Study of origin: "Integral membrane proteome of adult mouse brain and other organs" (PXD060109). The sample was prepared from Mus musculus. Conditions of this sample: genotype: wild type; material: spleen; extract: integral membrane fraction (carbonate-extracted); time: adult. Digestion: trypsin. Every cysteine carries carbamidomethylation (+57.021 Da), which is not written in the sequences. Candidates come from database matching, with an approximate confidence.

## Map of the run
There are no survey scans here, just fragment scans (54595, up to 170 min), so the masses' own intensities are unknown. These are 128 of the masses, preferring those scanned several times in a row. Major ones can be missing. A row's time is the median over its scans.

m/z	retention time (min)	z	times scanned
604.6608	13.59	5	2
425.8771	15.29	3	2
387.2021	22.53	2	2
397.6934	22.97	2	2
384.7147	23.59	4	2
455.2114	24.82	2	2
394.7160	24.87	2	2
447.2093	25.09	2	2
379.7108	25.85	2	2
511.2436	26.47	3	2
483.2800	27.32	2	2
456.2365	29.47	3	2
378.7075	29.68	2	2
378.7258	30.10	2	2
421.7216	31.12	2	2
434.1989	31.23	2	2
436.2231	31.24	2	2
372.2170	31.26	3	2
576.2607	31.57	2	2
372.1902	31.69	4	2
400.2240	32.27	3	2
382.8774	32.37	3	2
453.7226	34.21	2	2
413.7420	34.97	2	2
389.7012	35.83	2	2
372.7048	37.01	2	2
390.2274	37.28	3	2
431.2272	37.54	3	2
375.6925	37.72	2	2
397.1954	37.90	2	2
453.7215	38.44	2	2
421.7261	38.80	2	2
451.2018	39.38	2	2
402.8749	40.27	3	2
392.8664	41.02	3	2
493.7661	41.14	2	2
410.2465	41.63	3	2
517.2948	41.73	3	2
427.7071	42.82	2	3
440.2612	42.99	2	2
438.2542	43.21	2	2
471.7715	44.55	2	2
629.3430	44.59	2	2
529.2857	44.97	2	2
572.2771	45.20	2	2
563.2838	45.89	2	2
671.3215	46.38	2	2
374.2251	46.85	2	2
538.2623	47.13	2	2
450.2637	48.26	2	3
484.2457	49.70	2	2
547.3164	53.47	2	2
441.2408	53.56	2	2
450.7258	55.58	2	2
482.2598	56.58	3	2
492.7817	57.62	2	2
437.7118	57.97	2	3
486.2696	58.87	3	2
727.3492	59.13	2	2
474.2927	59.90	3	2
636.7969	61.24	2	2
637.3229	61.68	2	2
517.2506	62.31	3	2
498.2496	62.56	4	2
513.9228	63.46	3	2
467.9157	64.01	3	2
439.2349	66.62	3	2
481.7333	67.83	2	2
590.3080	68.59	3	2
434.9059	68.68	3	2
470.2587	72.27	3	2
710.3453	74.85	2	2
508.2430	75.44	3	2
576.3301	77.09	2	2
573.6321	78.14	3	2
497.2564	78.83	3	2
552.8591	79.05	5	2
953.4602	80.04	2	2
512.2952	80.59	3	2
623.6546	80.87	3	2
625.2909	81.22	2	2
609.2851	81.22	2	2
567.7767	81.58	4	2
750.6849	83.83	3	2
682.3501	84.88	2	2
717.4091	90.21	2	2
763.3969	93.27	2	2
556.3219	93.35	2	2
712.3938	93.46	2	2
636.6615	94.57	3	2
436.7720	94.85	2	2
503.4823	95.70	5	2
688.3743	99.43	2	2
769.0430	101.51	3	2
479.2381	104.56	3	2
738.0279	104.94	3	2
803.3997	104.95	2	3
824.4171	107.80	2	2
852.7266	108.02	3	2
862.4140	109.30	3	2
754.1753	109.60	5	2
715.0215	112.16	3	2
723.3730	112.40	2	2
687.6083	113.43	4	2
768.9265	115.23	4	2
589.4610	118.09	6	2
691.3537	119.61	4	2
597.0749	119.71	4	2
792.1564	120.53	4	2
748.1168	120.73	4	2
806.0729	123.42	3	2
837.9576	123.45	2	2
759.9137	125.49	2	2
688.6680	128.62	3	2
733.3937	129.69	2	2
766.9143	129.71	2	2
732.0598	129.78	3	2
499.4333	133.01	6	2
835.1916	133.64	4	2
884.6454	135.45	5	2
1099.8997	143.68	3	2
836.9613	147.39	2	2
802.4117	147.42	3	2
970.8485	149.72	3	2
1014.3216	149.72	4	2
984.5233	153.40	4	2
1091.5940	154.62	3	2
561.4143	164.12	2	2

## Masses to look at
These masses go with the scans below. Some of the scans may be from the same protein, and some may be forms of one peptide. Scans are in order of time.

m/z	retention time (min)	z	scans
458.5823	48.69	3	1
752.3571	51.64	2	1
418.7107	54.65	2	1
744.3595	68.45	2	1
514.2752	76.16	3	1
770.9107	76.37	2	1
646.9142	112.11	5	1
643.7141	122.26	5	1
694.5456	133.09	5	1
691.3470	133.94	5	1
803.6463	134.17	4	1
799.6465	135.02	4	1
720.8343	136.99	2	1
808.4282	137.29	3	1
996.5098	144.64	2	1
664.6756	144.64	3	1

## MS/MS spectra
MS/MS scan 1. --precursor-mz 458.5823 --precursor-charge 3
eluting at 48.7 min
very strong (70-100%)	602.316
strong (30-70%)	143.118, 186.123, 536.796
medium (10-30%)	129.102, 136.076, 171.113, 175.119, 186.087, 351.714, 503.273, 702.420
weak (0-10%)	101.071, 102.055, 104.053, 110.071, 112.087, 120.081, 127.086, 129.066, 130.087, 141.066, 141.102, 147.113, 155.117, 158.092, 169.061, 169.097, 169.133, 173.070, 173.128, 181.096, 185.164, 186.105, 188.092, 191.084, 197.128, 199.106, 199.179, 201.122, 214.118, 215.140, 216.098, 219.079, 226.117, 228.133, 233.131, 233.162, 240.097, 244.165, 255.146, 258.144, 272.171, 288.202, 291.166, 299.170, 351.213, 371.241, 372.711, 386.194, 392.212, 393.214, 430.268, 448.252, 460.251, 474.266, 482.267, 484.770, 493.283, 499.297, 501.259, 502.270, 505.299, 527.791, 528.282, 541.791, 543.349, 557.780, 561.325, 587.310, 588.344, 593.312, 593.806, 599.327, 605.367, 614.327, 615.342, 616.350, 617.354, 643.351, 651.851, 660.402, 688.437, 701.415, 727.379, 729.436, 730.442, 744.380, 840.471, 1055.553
Proposed peptides: {"AVMSQLQRPSTR": "high, 99%"}
Source protein: Integrin alpha-X (Itgax, Q9QXH4)
Peaks accounted for: 175.119 y1 | 460.251 y4 | 616.350 y5 | 372.711 y6²⁺ | 493.283 y8²⁺ | 536.796 y9²⁺ | 602.316 y10²⁺ | 651.851 y11²⁺ | 171.113 b2 | 158.092 y1-NH3 | 599.327 y5-NH3 | 727.379 y6-NH3 | 840.471 y7-NH3 | 484.770 y8-NH3²⁺ | 1055.553 y9-NH3 | 527.791 y9-H2O²⁺ | 528.282 y9-NH3²⁺ | 593.312 y10-H2O²⁺ | 593.806 y10-NH3²⁺ | 143.118 a2 | 191.084 MS-CO internal | 216.098 SQ internal | 219.079 MS internal | 101.071 immonium Q | 104.053 immonium M | 112.087 immonium R-NH3
Likely co-fragmented peptide: NVPVITGSK (2+), giving 147.113 y1 | 214.118 b2 | 291.166 y3 | 392.212 y4 | 505.299 y5 | 701.415 y7

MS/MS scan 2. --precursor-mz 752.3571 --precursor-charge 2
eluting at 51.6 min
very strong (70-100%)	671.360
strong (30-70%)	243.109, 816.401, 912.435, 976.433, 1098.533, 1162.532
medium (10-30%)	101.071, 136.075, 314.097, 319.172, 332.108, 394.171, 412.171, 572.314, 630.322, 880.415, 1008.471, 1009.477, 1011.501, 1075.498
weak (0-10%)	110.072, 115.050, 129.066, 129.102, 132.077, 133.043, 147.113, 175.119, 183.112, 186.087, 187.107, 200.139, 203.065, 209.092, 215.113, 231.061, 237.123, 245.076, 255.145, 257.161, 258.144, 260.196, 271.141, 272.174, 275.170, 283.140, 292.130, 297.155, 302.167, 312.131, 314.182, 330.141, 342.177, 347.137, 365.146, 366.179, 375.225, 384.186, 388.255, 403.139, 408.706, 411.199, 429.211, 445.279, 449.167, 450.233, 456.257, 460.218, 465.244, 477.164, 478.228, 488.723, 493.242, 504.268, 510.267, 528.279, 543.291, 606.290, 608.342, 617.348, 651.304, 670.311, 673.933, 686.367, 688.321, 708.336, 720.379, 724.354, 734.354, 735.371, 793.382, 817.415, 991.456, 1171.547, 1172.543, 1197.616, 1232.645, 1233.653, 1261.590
Proposed peptides: {"GGQVSVCPM(ox)PGVGSR": "high, 99%"}
Source protein: Integrin alpha-X (Itgax, Q9QXH4)
Peaks accounted for: 175.119 y1 | 319.172 y3 | 572.314 y6 | 816.401 y8 | 408.706 y8²⁺ | 976.433 y9 | 488.723 y9²⁺ | 1075.498 y10 | 1162.532 y11 | 1261.590 y12 | 115.050 b2 | 243.109 b3 | 342.177 b4 | 429.211 b5 | 528.279 b6 | 912.435 y9-CH4SO | 1011.501 y10-CH4SO | 1098.533 y11-CH4SO | 411.199 b5-H2O | 510.267 b6-H2O | 215.113 a3 | 314.182 a4 | 347.137 SVC internal | 101.071 immonium Q | 133.043 immonium C(cam)
Likely co-fragmented peptide: DDTYQSYSSPSPR (2+), giving 231.061 b2 | 272.174 y2 | 332.108 b3 | 456.257 y4 | 543.291 y5 | 630.322 y6 | 793.382 y7 | 880.415 y8 | 1008.471 y9

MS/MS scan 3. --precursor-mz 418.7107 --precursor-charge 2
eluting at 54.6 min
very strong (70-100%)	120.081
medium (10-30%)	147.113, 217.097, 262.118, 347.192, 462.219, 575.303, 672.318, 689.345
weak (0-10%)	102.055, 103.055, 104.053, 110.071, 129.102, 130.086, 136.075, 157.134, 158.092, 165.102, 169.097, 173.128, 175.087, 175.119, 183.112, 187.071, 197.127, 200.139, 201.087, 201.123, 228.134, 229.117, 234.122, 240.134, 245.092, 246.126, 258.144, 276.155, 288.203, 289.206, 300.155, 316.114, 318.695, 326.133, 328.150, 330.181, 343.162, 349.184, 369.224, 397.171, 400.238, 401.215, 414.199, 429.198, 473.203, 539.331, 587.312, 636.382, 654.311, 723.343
Proposed peptides: {"FNLDAEK": "high, 99%"}
Source protein: Integrin alpha-X (Itgax, Q9QXH4)
Peaks accounted for: 147.113 y1 | 276.155 y2 | 347.192 y3 | 462.219 y4 | 575.303 y5 | 689.345 y6 | 262.118 b2 | 129.102 y1-H2O | 130.086 y1-NH3 | 258.144 y2-H2O | 672.318 y6-NH3 | 245.092 b2-NH3 | 473.203 b4-NH3 | 234.122 a2 | 187.071 DA internal | 200.139 NL-CO internal | 201.087 AE internal | 201.123 LD-CO internal | 228.134 NL internal | 229.117 LD internal | 300.155 LDA internal | 316.114 DAE internal | 343.162 NLD internal | 414.199 NLDA internal | 429.198 LDAE internal | 102.055 immonium E | 120.081 immonium F

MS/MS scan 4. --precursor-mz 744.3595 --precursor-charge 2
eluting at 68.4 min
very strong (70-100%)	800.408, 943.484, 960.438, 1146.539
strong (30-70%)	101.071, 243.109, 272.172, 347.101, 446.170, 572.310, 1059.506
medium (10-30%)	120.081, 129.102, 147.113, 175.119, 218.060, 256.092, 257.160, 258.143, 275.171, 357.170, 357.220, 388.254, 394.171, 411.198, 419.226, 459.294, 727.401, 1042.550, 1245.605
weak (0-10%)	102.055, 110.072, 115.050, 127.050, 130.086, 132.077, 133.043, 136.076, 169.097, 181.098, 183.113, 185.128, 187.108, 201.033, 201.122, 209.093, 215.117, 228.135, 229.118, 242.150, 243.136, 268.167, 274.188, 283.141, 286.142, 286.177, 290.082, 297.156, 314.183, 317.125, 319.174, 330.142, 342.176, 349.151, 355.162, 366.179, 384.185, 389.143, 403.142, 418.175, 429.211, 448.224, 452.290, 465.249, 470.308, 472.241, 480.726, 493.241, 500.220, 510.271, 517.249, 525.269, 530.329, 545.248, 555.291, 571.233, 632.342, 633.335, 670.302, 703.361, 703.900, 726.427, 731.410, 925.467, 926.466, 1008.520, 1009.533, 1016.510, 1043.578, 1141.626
Compared with scan 2, the neutral mass is about 16.00 Da lighter. Shared peaks include scan 2's b2, b3, b4, b5, y1, y3 and y6. Shifted by that mass, divided by the ion's charge: scan 2's y8 to 800.408, y9 to 960.438, y9²⁺ to 480.726, y10 to 1059.506, y11 to 1146.539.
Proposed peptides: {"GGQVSVCPMPGVGSR": "high, 99%"}
Source protein: Integrin alpha-X (Itgax, Q9QXH4)
Peaks accounted for: 175.119 y1 | 319.174 y3 | 572.310 y6 | 703.361 y7 | 800.408 y8 | 960.438 y9 | 480.726 y9²⁺ | 1059.506 y10 | 1146.539 y11 | 1245.605 y12 | 115.050 b2 | 243.109 b3 | 342.176 b4 | 429.211 b5 | 555.291 y6-NH3 | 411.198 b5-H2O | 510.271 b6-H2O | 670.302 b7-H2O | 314.183 a4 | 268.167 VSV-H2O internal | 286.177 VSV internal | 101.071 immonium Q | 133.043 immonium C(cam)

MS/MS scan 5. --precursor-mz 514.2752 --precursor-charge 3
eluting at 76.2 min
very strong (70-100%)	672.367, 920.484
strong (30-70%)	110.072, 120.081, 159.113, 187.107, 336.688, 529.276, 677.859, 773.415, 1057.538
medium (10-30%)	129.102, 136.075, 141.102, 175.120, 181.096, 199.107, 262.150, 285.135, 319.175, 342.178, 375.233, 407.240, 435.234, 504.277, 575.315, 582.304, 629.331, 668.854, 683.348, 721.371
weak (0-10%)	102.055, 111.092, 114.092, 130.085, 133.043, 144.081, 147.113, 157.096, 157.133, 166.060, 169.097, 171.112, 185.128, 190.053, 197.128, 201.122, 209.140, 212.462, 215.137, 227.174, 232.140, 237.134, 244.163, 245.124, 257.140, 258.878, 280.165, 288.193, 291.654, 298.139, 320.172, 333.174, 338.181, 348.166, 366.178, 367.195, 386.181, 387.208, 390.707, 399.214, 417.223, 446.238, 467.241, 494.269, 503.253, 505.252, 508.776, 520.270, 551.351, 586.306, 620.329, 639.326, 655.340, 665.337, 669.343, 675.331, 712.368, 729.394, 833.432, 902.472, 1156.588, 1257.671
Proposed peptides: {"VSPTVHFTPAEISR": "high, 99%"}
Source protein: Integrin alpha-X (Itgax, Q9QXH4)
Peaks accounted for: 175.120 y1 | 262.150 y2 | 375.233 y3 | 504.277 y4 | 575.315 y5 | 672.367 y6 | 336.688 y6²⁺ | 773.415 y7 | 387.208 y7²⁺ | 920.484 y8 | 1057.538 y9 | 529.276 y9²⁺ | 1156.588 y10 | 1257.671 y11 | 629.331 y11²⁺ | 677.859 y12²⁺ | 721.371 y13²⁺ | 187.107 b2 | 435.234 b8²⁺ | 245.124 y2-NH3 | 655.340 y6-NH3 | 902.472 y8-H2O | 520.270 y9-H2O²⁺ | 620.329 y11-H2O²⁺ | 668.854 y12-H2O²⁺ | 669.343 y12-NH3²⁺ | 712.368 y13-H2O²⁺ | 169.097 b2-H2O | 367.195 b4-H2O | 159.113 a2 | 171.112 PT-CO internal | 181.096 PT-H2O internal | 199.107 PT internal | 201.122 TV internal | 209.140 VH-CO internal | 237.134 VH internal | 257.140 HF-CO internal | 285.135 HF internal | 298.139 PAE internal | 320.172 TVH-H2O internal | 338.181 TVH internal | 386.181 HFT internal | 582.304 PTVHF internal | 683.348 PTVHFT internal | 102.055 immonium E | 110.072 immonium H | 120.081 immonium F

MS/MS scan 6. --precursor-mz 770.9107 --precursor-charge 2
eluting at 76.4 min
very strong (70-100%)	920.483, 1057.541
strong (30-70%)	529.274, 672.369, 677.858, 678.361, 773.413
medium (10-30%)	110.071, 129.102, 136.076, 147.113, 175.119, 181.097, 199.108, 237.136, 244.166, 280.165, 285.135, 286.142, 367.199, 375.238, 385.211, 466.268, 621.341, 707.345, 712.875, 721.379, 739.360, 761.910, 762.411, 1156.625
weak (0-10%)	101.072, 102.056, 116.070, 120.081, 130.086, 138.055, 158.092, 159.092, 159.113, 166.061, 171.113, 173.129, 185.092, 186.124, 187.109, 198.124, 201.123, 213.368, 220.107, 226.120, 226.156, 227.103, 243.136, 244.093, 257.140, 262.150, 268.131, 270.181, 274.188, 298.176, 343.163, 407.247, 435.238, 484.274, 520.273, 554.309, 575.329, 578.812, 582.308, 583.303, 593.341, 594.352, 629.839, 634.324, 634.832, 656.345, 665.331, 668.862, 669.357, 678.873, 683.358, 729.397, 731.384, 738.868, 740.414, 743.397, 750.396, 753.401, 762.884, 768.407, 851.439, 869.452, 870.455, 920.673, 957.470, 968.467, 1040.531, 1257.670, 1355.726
Same neutral mass as scan 5, at another charge and at about the same time. Recurring here: that scan's y6, y7, y8, y9, y9²⁺, y11, y12²⁺ and y13²⁺.
Proposed peptides: {"VSPTVHFTPAEISR": "high, 99%"}
Source protein: Integrin alpha-X (Itgax, Q9QXH4)
Peaks accounted for: 175.119 y1 | 262.150 y2 | 375.238 y3 | 672.369 y6 | 773.413 y7 | 920.483 y8 | 1057.541 y9 | 529.274 y9²⁺ | 1156.625 y10 | 578.812 y10²⁺ | 1257.670 y11 | 677.858 y12²⁺ | 721.379 y13²⁺ | 187.109 b2 | 385.211 b4 | 484.274 b5 | 621.341 b6 | 768.407 b7 | 869.452 b8 | 435.238 b8²⁺ | 158.092 y1-NH3 | 1040.531 y9-NH3 | 520.273 y9-H2O²⁺ | 668.862 y12-H2O²⁺ | 669.357 y12-NH3²⁺ | 712.875 y13-NH3²⁺ | 367.199 b4-H2O | 466.268 b5-H2O | 750.396 b7-H2O | 851.439 b8-H2O | 159.113 a2 | 593.341 a6 | 740.414 a7 | 761.910 parent-H2O²⁺ | 762.411 parent-NH3²⁺ | 171.113 PT-CO internal | 173.129 TV-CO internal | 181.097 PT-H2O internal | 185.092 SP internal | 199.108 PT internal | 201.123 TV internal | 237.136 VH internal | 243.136 EI internal | 257.140 HF-CO internal | 268.131 SPT-H2O internal | 280.165 PTV-H2O internal | 285.135 HF internal | 286.142 SPT internal | 298.176 PTV internal | 582.308 PTVHF internal | 102.056 immonium E | 110.071 immonium H | 120.081 immonium F | 678.361 y12²⁺ 13C | 870.455 b8 13C

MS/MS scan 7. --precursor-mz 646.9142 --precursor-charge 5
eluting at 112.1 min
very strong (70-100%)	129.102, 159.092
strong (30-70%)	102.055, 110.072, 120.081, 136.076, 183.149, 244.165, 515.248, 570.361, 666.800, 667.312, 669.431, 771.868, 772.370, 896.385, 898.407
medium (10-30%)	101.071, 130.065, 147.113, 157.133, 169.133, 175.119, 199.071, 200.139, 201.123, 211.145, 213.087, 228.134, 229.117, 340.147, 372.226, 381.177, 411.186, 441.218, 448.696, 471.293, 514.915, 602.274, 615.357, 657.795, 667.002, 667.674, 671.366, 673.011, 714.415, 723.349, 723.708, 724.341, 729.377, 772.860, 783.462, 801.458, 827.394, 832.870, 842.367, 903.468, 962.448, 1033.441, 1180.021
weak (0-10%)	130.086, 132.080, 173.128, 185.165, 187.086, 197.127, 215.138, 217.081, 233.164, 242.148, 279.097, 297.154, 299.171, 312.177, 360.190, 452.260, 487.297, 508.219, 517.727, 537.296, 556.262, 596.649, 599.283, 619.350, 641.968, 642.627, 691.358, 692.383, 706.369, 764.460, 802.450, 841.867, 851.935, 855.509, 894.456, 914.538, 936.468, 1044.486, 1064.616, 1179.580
Proposed peptides: {"LTHFHM(ox)DGAEFGHSVLQYDSSWVVVGAPK": "fairly high, 90%"}
Source protein: Integrin alpha-X (Itgax, Q9QXH4)
Peaks accounted for: 147.113 y1 | 244.165 y2 | 372.226 y4 | 471.293 y5 | 570.361 y6 | 669.431 y7 | 855.509 y8 | 215.138 b2 | 841.867 b15²⁺ | 898.407 b16²⁺ | 599.283 b16³⁺ | 962.448 b17²⁺ | 641.968 b17³⁺ | 129.102 y1-H2O | 130.086 y1-NH3 | 197.127 b2-H2O | 832.870 b15-H2O²⁺ | 1180.021 b21-NH3²⁺ | 228.134 VGA internal | 101.071 immonium Q | 102.055 immonium E | 110.072 immonium H | 120.081 immonium F | 136.076 immonium Y | 159.092 immonium W | 842.367 b15²⁺ 13C
Likely co-fragmented peptide: ALNAADPGSDLLSVQALQR (3+), giving 175.119 y1 | 299.171 b3 | 487.297 y4 | 615.357 y5 | 801.458 y7 | 914.538 y8

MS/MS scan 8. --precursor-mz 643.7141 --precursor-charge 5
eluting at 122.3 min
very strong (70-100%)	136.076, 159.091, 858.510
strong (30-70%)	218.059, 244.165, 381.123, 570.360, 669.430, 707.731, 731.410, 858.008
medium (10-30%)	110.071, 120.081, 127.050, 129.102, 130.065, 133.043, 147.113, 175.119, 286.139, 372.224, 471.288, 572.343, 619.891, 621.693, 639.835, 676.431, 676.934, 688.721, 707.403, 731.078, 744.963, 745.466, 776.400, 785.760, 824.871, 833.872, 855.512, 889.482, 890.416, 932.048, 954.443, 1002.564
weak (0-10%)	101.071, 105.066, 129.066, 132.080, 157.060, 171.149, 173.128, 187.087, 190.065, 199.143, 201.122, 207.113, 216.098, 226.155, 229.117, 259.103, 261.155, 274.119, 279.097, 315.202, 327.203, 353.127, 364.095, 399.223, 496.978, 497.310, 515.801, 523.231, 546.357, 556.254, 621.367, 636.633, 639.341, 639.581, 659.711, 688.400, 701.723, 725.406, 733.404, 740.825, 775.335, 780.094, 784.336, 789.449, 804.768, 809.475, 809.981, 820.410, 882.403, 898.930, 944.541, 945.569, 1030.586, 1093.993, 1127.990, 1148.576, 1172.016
Against scan 7, the neutral mass is about 16.00 Da lighter. Shared peaks include that scan's y1, y2, y4, y5, y6, y7 and y8. Moved by the same mass, divided by the ion's charge: that scan's b15²⁺ to 833.872, b16²⁺ to 890.416, b17²⁺ to 954.443, b17³⁺ to 636.633.
Proposed peptides: {"LTHFHMDGAEFGHSVLQYDSSWVVVGAPK": "high, 99%"}
Source protein: Integrin alpha-X (Itgax, Q9QXH4)
Peaks accounted for: 147.113 y1 | 244.165 y2 | 315.202 y3 | 372.224 y4 | 471.288 y5 | 570.360 y6 | 669.430 y7 | 855.512 y8 | 740.825 b13²⁺ | 784.336 b14²⁺ | 523.231 b14³⁺ | 833.872 b15²⁺ | 556.254 b15³⁺ | 890.416 b16²⁺ | 954.443 b17²⁺ | 636.633 b17³⁺ | 129.102 y1-H2O | 226.155 y2-H2O | 775.335 b14-H2O²⁺ | 824.871 b15-H2O²⁺ | 1127.990 b20-H2O²⁺ | 1172.016 b21-NH3²⁺ | 327.203 VVGA internal | 101.071 immonium Q | 110.071 immonium H | 120.081 immonium F | 136.076 immonium Y | 159.091 immonium W

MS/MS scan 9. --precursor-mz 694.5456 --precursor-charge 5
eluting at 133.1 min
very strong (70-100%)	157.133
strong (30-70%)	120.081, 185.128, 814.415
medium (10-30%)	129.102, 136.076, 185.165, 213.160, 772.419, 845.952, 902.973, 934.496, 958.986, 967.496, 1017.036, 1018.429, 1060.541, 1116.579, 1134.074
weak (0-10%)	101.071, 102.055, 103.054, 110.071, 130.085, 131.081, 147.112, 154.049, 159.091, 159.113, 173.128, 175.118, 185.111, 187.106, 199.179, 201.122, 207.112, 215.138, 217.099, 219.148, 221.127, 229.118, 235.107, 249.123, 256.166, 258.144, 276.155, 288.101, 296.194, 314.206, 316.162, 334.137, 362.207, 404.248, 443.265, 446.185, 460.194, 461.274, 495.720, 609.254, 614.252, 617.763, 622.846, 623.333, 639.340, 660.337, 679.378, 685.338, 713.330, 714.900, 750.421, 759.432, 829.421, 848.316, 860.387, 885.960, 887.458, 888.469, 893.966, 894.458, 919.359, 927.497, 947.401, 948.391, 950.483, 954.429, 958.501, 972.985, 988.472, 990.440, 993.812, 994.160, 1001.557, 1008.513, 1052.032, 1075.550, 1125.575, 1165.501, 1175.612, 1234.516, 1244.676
Proposed peptides: {"AIASM(ox)PSHEYVFSVENFDALKDIENQLKEK": "high, 99%"}
Source protein: Integrin alpha-X (Itgax, Q9QXH4)
Peaks accounted for: 147.112 y1 | 276.155 y2 | 404.248 y3 | 759.432 y6 | 888.469 y7 | 1001.557 y8 | 1116.579 y9 | 1244.676 y10 | 622.846 y10²⁺ | 679.378 y11²⁺ | 714.900 y12²⁺ | 772.419 y13²⁺ | 845.952 y14²⁺ | 902.973 y15²⁺ | 967.496 y16²⁺ | 1017.036 y17²⁺ | 1060.541 y18²⁺ | 1134.074 y19²⁺ | 993.812 y25³⁺ | 185.128 b2 | 256.166 b3 | 129.102 y1-H2O | 130.085 y1-NH3 | 258.144 y2-H2O | 893.966 y15-H2O²⁺ | 894.458 y15-NH3²⁺ | 958.501 y16-H2O²⁺ | 958.986 y16-NH3²⁺ | 1008.513 y17-NH3²⁺ | 1052.032 y18-NH3²⁺ | 1125.575 y19-NH3²⁺ | 954.429 b17-H2O²⁺ | 157.133 a2 | 159.113 SV-CO internal | 187.106 SV internal | 201.122 VE-CO internal | 207.112 FS-CO internal | 229.118 VE internal | 235.107 FS internal | 334.137 FDA internal | 614.252 PSHEY internal | 101.071 immonium Q | 102.055 immonium E | 110.071 immonium H | 120.081 immonium F | 136.076 immonium Y

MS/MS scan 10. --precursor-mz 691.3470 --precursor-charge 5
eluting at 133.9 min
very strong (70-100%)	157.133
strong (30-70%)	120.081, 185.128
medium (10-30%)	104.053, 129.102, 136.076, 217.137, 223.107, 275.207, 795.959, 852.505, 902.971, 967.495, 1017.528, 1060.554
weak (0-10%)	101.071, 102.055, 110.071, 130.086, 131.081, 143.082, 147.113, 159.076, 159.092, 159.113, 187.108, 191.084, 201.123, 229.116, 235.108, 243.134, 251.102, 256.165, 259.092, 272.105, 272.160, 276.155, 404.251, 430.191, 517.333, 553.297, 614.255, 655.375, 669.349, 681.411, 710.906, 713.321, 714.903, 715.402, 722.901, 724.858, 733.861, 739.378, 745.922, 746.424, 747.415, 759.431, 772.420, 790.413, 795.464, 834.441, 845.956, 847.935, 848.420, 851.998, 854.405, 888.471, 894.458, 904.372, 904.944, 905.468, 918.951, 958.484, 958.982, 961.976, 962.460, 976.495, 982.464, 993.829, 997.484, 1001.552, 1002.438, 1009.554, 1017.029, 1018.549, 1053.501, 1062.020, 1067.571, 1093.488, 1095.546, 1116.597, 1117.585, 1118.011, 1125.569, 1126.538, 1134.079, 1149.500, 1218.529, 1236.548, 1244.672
Against scan 9, the neutral mass is about 15.99 Da lighter. Recurring here: scan 9's y13²⁺, y14²⁺, y15²⁺, y16²⁺, y17²⁺, y18²⁺, y19²⁺ and y25³⁺.
Proposed peptides: {"AIASMPSHEYVFSVENFDALKDIENQLKEK": "high, 99%"}
Source protein: Integrin alpha-X (Itgax, Q9QXH4)
Peaks accounted for: 147.113 y1 | 276.155 y2 | 404.251 y3 | 517.333 y4 | 759.431 y6 | 888.471 y7 | 1001.552 y8 | 1116.597 y9 | 1244.672 y10 | 714.903 y12²⁺ | 772.420 y13²⁺ | 845.956 y14²⁺ | 902.971 y15²⁺ | 967.495 y16²⁺ | 1017.029 y17²⁺ | 1060.554 y18²⁺ | 1134.079 y19²⁺ | 993.829 y25³⁺ | 185.128 b2 | 256.165 b3 | 129.102 y1-H2O | 130.086 y1-NH3 | 894.458 y15-NH3²⁺ | 958.484 y16-H2O²⁺ | 958.982 y16-NH3²⁺ | 1125.569 y19-NH3²⁺ | 157.133 a2 | 131.081 AS-CO internal | 159.076 AS internal | 159.113 SV-CO internal | 187.108 SV internal | 201.123 VE-CO internal | 229.116 VE internal | 235.108 FS internal | 243.134 IE internal | 272.160 IAS internal | 430.191 SVEN internal | 614.255 PSHEY internal | 713.321 PSHEYV internal | 101.071 immonium Q | 102.055 immonium E | 104.053 immonium M | 110.071 immonium H | 120.081 immonium F | 136.076 immonium Y | 715.402 y12²⁺ 13C | 1017.528 y17²⁺ 13C

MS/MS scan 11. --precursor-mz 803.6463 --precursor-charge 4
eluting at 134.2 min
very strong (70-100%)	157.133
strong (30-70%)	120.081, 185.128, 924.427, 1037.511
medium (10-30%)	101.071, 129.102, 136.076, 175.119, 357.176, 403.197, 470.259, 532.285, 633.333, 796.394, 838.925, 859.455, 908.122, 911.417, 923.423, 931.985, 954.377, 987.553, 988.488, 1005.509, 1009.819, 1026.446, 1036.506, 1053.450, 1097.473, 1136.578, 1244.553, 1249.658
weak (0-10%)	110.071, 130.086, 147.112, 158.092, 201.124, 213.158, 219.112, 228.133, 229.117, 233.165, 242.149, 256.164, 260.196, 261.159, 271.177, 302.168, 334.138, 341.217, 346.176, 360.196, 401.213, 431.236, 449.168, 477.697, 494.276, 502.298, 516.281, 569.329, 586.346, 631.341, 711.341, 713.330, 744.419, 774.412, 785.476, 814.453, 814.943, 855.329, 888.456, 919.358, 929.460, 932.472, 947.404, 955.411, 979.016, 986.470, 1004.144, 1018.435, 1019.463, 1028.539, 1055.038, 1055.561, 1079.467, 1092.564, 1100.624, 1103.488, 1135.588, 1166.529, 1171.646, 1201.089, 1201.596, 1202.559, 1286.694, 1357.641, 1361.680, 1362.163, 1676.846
Against scan 9, this peptide measures about 257.14 Da lighter. The peaks in common include scan 9's b2, b3 and y1. Shifted by that mass: scan 9's y6 to 502.298 (y4 here), y7 to 631.341 (y5 here), y8 to 744.419 (y6 here), y9 to 859.455 (y7 here), y10 to 987.553 (y8 here).
Proposed peptides: {"AIASM(ox)PSHEYVFSVENFDALKDIENQLK": "high, 99%"}
Source protein: Integrin alpha-X (Itgax, Q9QXH4)
Peaks accounted for: 147.112 y1 | 260.196 y2 | 502.298 y4 | 631.341 y5 | 744.419 y6 | 859.455 y7 | 987.553 y8 | 494.276 y8²⁺ | 1100.624 y9 | 1171.646 y10 | 586.346 y10²⁺ | 1286.694 y11 | 774.412 y13²⁺ | 1676.846 y14 | 838.925 y14²⁺ | 888.456 y15²⁺ | 931.985 y16²⁺ | 1005.509 y17²⁺ | 1055.038 y18²⁺ | 1136.578 y19²⁺ | 1201.089 y20²⁺ | 1361.680 y23²⁺ | 908.122 y23³⁺ | 1009.819 y26³⁺ | 185.128 b2 | 256.164 b3 | 1103.488 b10 | 1202.559 b11 | 129.102 y1-H2O | 130.086 y1-NH3 | 157.133 a2 | 334.138 FDA internal | 357.176 IEN internal | 713.330 PSHEYV internal | 101.071 immonium Q | 110.071 immonium H | 120.081 immonium F | 136.076 immonium Y | 1201.596 y20²⁺ 13C
Likely co-fragmented peptide: YSDESCLVVLFADDYTTANAR (3+), giving 175.119 y1 | 360.196 y3 | 431.236 y4 | 532.285 y5 | 633.333 y6 | 796.394 y7 | 911.417 y8 | 1026.446 y9 | 1053.450 b9 | 1244.553 y11 | 1357.641 y12

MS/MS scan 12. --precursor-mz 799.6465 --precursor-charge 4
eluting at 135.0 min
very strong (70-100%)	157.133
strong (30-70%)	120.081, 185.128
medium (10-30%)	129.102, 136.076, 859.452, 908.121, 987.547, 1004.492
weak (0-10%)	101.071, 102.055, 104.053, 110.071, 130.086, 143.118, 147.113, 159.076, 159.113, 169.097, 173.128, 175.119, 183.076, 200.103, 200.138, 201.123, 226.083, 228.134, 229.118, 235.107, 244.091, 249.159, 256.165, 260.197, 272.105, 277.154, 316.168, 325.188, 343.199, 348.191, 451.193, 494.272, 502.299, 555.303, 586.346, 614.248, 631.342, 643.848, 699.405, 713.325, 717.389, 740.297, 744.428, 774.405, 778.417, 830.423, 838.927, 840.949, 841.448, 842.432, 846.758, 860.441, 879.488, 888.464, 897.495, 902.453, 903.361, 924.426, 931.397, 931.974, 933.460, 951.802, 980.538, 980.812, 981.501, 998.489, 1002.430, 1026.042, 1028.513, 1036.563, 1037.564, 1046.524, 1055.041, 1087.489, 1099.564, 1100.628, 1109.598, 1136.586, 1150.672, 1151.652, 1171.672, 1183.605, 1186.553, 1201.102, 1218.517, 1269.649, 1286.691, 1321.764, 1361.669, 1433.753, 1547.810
Relative to scan 11, this peptide measures about 16.00 Da lighter. The peaks in common include that scan's y14²⁺, y15²⁺, y16²⁺, y18²⁺, y19²⁺, y20²⁺, y23²⁺ and y23³⁺. Moved by the same mass, divided by the ion's charge: scan 11's b10 to 1087.489, b11 to 1186.553, y26³⁺ to 1004.492.
Proposed peptides: {"AIASMPSHEYVFSVENFDALKDIENQLK": "high, 99%"}
Source protein: Integrin alpha-X (Itgax, Q9QXH4)
Peaks accounted for: 147.113 y1 | 260.197 y2 | 502.299 y4 | 631.342 y5 | 316.168 y5²⁺ | 744.428 y6 | 859.452 y7 | 987.547 y8 | 494.272 y8²⁺ | 1100.628 y9 | 1171.672 y10 | 586.346 y10²⁺ | 1286.691 y11 | 643.848 y11²⁺ | 1433.753 y12 | 717.389 y12²⁺ | 1547.810 y13 | 774.405 y13²⁺ | 838.927 y14²⁺ | 888.464 y15²⁺ | 931.974 y16²⁺ | 1055.041 y18²⁺ | 1136.586 y19²⁺ | 1201.102 y20²⁺ | 1269.649 y21²⁺ | 846.758 y21³⁺ | 1361.669 y23²⁺ | 908.121 y23³⁺ | 951.802 y24³⁺ | 980.812 y25³⁺ | 1004.492 y26³⁺ | 185.128 b2 | 256.165 b3 | 343.199 b4 | 924.426 b9 | 1087.489 b10 | 1186.553 b11 | 129.102 y1-H2O | 130.086 y1-NH3 | 841.448 y7-H2O | 842.432 y7-NH3 | 830.423 y14-NH3²⁺ | 1046.524 y18-NH3²⁺ | 325.188 b4-H2O | 157.133 a2 | 159.076 AS internal | 201.123 VE-CO internal | 226.083 EN-H2O internal | 229.118 VE internal | 235.107 FS internal | 244.091 EN internal | 451.193 PSHE internal | 713.325 PSHEYV internal | 101.071 immonium Q | 102.055 immonium E | 104.053 immonium M | 110.071 immonium H | 120.081 immonium F | 136.076 immonium Y

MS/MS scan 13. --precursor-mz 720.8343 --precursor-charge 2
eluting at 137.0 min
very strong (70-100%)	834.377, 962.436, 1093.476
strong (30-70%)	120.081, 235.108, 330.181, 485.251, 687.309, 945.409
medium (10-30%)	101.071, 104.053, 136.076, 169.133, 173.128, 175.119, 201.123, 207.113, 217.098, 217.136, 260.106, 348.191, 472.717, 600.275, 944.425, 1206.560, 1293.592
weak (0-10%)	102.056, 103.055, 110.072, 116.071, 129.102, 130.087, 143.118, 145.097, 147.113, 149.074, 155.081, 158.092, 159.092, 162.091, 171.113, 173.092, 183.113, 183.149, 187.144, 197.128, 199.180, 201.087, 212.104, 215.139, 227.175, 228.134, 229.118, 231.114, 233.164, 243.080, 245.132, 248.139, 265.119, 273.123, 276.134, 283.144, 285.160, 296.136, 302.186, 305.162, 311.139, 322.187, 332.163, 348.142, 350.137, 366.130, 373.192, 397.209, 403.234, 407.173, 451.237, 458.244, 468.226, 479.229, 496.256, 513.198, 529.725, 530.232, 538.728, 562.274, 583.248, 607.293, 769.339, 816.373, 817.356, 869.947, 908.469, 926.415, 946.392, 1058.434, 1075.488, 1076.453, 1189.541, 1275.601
Proposed peptides: {"FSLMQFSDYFR": "high, 99%"}
Source protein: Integrin alpha-X (Itgax, Q9QXH4)
Peaks accounted for: 175.119 y1 | 322.187 y2 | 485.251 y3 | 600.275 y4 | 687.309 y5 | 834.377 y6 | 962.436 y7 | 1093.476 y8 | 1206.560 y9 | 1293.592 y10 | 235.108 b2 | 348.191 b3 | 479.229 b4 | 607.293 b5 | 158.092 y1-NH3 | 305.162 y2-NH3 | 468.226 y3-NH3 | 583.248 y4-NH3 | 816.373 y6-H2O | 817.356 y6-NH3 | 944.425 y7-H2O | 945.409 y7-NH3 | 472.717 y7-H2O²⁺ | 1076.453 y8-NH3 | 538.728 y8-NH3²⁺ | 1189.541 y9-NH3 | 217.098 b2-H2O | 330.181 b3-H2O | 207.113 a2 | 451.237 a4 | 173.128 SL-CO internal | 183.113 SL-H2O internal | 201.123 SL internal | 217.136 LM-CO internal | 245.132 LM internal | 248.139 QF-CO internal | 260.106 MQ internal | 276.134 QF internal | 283.144 YF-CO internal | 311.139 YF internal | 332.163 SLM internal | 350.137 FSD internal | 366.130 SDY internal | 373.192 LMQ internal | 407.173 MQF internal | 513.198 FSDY internal | 101.071 immonium Q | 104.053 immonium M | 120.081 immonium F | 136.076 immonium Y

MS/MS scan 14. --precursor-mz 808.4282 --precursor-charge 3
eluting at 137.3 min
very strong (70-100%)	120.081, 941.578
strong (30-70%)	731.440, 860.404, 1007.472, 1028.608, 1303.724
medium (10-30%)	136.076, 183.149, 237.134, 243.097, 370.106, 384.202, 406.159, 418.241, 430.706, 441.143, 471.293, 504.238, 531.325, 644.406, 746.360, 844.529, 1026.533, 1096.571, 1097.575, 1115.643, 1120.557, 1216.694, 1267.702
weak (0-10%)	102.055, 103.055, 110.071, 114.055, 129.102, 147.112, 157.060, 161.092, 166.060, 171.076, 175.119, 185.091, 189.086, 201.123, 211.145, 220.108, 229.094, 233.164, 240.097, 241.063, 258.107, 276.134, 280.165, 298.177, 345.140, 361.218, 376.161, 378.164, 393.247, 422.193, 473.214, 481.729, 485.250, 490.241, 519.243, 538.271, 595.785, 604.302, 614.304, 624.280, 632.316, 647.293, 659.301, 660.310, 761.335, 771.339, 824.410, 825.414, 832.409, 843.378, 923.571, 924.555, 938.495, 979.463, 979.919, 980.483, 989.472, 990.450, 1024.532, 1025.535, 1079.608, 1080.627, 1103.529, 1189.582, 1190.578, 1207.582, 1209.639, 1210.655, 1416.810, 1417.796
Proposed peptides: {"VHFTFNNFISTSSPLSLLGSVR": "high, 99%"}
Source protein: Integrin alpha-X (Itgax, Q9QXH4)
Peaks accounted for: 175.119 y1 | 361.218 y3 | 418.241 y4 | 531.325 y5 | 644.406 y6 | 731.440 y7 | 844.529 y8 | 941.578 y9 | 471.293 y9²⁺ | 1028.608 y10 | 1115.643 y11 | 1216.694 y12 | 1303.724 y13 | 1416.810 y14 | 237.134 b2 | 384.202 b3 | 485.250 b4 | 632.316 b5 | 746.360 b6 | 860.404 b7 | 430.706 b7²⁺ | 1007.472 b8 | 504.238 b8²⁺ | 1120.557 b9 | 1207.582 b10 | 604.302 b10²⁺ | 923.571 y9-H2O | 924.555 y9-NH3 | 614.304 b5-H2O | 843.378 b7-NH3 | 422.193 b7-NH3²⁺ | 989.472 b8-H2O | 990.450 b8-NH3 | 1103.529 b9-NH3 | 1189.582 b10-H2O | 595.785 b10-NH3²⁺ | 832.409 a7 | 161.092 ST-CO internal | 171.076 ST-H2O internal | 183.149 PL-CO internal | 185.091 SP internal | 189.086 ST internal | 201.123 IS internal | 211.145 PL internal | 229.094 NN internal | 280.165 SPL-H2O internal | 298.177 SPL internal | 376.161 FNN internal | 110.071 immonium H | 120.081 immonium F | 1190.578 b10-H2O 13C

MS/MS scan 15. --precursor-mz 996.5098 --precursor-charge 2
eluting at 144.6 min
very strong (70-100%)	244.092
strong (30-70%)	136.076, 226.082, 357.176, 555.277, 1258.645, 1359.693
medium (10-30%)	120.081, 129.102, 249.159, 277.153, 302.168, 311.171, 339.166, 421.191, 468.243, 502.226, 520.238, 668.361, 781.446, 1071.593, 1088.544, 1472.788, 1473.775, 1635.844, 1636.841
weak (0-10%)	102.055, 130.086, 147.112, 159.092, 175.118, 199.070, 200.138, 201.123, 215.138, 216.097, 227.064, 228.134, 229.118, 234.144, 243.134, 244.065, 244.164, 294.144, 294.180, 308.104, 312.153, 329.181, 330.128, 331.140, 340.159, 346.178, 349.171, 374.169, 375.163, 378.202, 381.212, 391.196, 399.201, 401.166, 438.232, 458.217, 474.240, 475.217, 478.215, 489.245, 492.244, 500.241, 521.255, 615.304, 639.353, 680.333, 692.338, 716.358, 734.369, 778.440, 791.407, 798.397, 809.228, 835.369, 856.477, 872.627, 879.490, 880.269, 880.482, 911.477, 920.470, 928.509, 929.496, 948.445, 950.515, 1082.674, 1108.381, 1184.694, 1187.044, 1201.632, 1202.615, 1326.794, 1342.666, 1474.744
Proposed peptides: {"ENIYLTGLCFLLSSSFK": "high, 99%"}
Source protein: Integrin alpha-X (Itgax, Q9QXH4)
Peaks accounted for: 147.112 y1 | 294.180 y2 | 381.212 y3 | 468.243 y4 | 555.277 y5 | 668.361 y6 | 781.446 y7 | 928.509 y8 | 1088.544 y9 | 1201.632 y10 | 1258.645 y11 | 1359.693 y12 | 1472.788 y13 | 1635.844 y14 | 244.092 b2 | 357.176 b3 | 520.238 b4 | 734.369 b6 | 129.102 y1-H2O | 130.086 y1-NH3 | 277.153 y2-NH3 | 911.477 y8-NH3 | 1342.666 y12-NH3 | 226.082 b2-H2O | 227.064 b2-NH3 | 339.166 b3-H2O | 502.226 b4-H2O | 615.304 b5-H2O | 716.358 b6-H2O | 102.055 a1 | 216.097 a2 | 329.181 a3 | 492.244 a4 | 200.138 NI-CO internal | 201.123 LS internal | 215.138 LT internal | 228.134 NI internal | 308.104 CF internal | 331.140 GLC internal | 378.202 YLT internal | 391.196 NIY internal | 421.191 LCF internal | 120.081 immonium F | 136.076 immonium Y | 1636.841 y14 13C

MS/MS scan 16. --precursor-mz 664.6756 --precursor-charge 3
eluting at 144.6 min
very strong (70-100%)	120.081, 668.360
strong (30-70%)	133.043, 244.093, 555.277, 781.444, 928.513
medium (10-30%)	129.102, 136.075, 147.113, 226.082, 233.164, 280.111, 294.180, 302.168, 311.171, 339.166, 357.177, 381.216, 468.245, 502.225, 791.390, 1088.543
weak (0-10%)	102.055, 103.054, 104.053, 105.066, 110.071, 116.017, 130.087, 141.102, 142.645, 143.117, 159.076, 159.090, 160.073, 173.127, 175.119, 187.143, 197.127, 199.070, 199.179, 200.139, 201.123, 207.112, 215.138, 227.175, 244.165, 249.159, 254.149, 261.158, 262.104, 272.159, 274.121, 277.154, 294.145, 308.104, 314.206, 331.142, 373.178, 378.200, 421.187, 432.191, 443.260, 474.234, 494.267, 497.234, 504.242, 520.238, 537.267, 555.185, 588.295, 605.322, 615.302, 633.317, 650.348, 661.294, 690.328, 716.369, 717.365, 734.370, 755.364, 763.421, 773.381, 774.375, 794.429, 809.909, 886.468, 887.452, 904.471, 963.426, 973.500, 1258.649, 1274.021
Same neutral mass as scan 15, in a different charge state and at about the same time. The peaks in common include scan 15's y3, y4, y5, y6, y7, y8, y9 and y11.
Proposed peptides: {"ENIYLTGLCFLLSSSFK": "high, 99%"}
Source protein: Integrin alpha-X (Itgax, Q9QXH4)
Peaks accounted for: 147.113 y1 | 294.180 y2 | 381.216 y3 | 468.245 y4 | 555.277 y5 | 668.360 y6 | 781.444 y7 | 928.513 y8 | 1088.543 y9 | 1258.649 y11 | 244.093 b2 | 357.177 b3 | 520.238 b4 | 734.370 b6 | 791.390 b7 | 904.471 b8 | 129.102 y1-H2O | 130.087 y1-NH3 | 277.154 y2-NH3 | 537.267 y5-H2O | 650.348 y6-H2O | 809.909 y14-NH3²⁺ | 226.082 b2-H2O | 339.166 b3-H2O | 502.225 b4-H2O | 773.381 b7-H2O | 886.468 b8-H2O | 887.452 b8-NH3 | 102.055 a1 | 159.076 TG internal | 173.127 LS-CO internal | 187.143 LT-CO internal | 197.127 LT-H2O internal | 199.179 LL-CO internal | 201.123 LS internal | 215.138 LT internal | 227.175 LL internal | 233.164 FL-CO internal | 254.149 LTG-H2O internal | 261.158 FL internal | 262.104 SSS internal | 272.159 LTG internal | 274.121 LC internal | 280.111 CF-CO internal | 308.104 CF internal | 314.206 LLS internal | 331.142 GLC internal | 378.200 YLT internal | 421.187 LCF internal | 432.191 TGLC internal | 120.081 immonium F | 133.043 immonium C(cam) | 136.075 immonium Y

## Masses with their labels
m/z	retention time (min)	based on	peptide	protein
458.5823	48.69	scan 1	AVMSQLQRPSTR	Itgax
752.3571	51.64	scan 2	GGQVSVCPM(ox)PGVGSR	Itgax
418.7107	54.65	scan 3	FNLDAEK	Itgax
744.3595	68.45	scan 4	GGQVSVCPMPGVGSR	Itgax
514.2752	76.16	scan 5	VSPTVHFTPAEISR	Itgax
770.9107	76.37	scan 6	VSPTVHFTPAEISR	Itgax
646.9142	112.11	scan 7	LTHFHM(ox)DGAEFGHSVLQYDSSWVVVGAPK	Itgax
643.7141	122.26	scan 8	LTHFHMDGAEFGHSVLQYDSSWVVVGAPK	Itgax
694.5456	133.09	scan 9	AIASM(ox)PSHEYVFSVENFDALKDIENQLKEK	Itgax
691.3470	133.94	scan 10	AIASMPSHEYVFSVENFDALKDIENQLKEK	Itgax
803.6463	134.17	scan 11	AIASM(ox)PSHEYVFSVENFDALKDIENQLK	Itgax
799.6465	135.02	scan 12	AIASMPSHEYVFSVENFDALKDIENQLK	Itgax
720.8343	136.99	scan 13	FSLMQFSDYFR	Itgax
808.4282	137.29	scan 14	VHFTFNNFISTSSPLSLLGSVR	Itgax
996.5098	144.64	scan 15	ENIYLTGLCFLLSSSFK	Itgax
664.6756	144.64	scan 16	ENIYLTGLCFLLSSSFK	Itgax

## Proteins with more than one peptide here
- Scans 1, 2, 3, 4, 5, 6, 7, 8, 9, 10, 11, 12, 13, 14, 15 and 16: 10 peptides of Integrin alpha-X (Itgax, Q9QXH4). These scans cover residues 20-55, 118-134, 177-221, 304-333, 490-504 and 622-635 of its 1169 residues.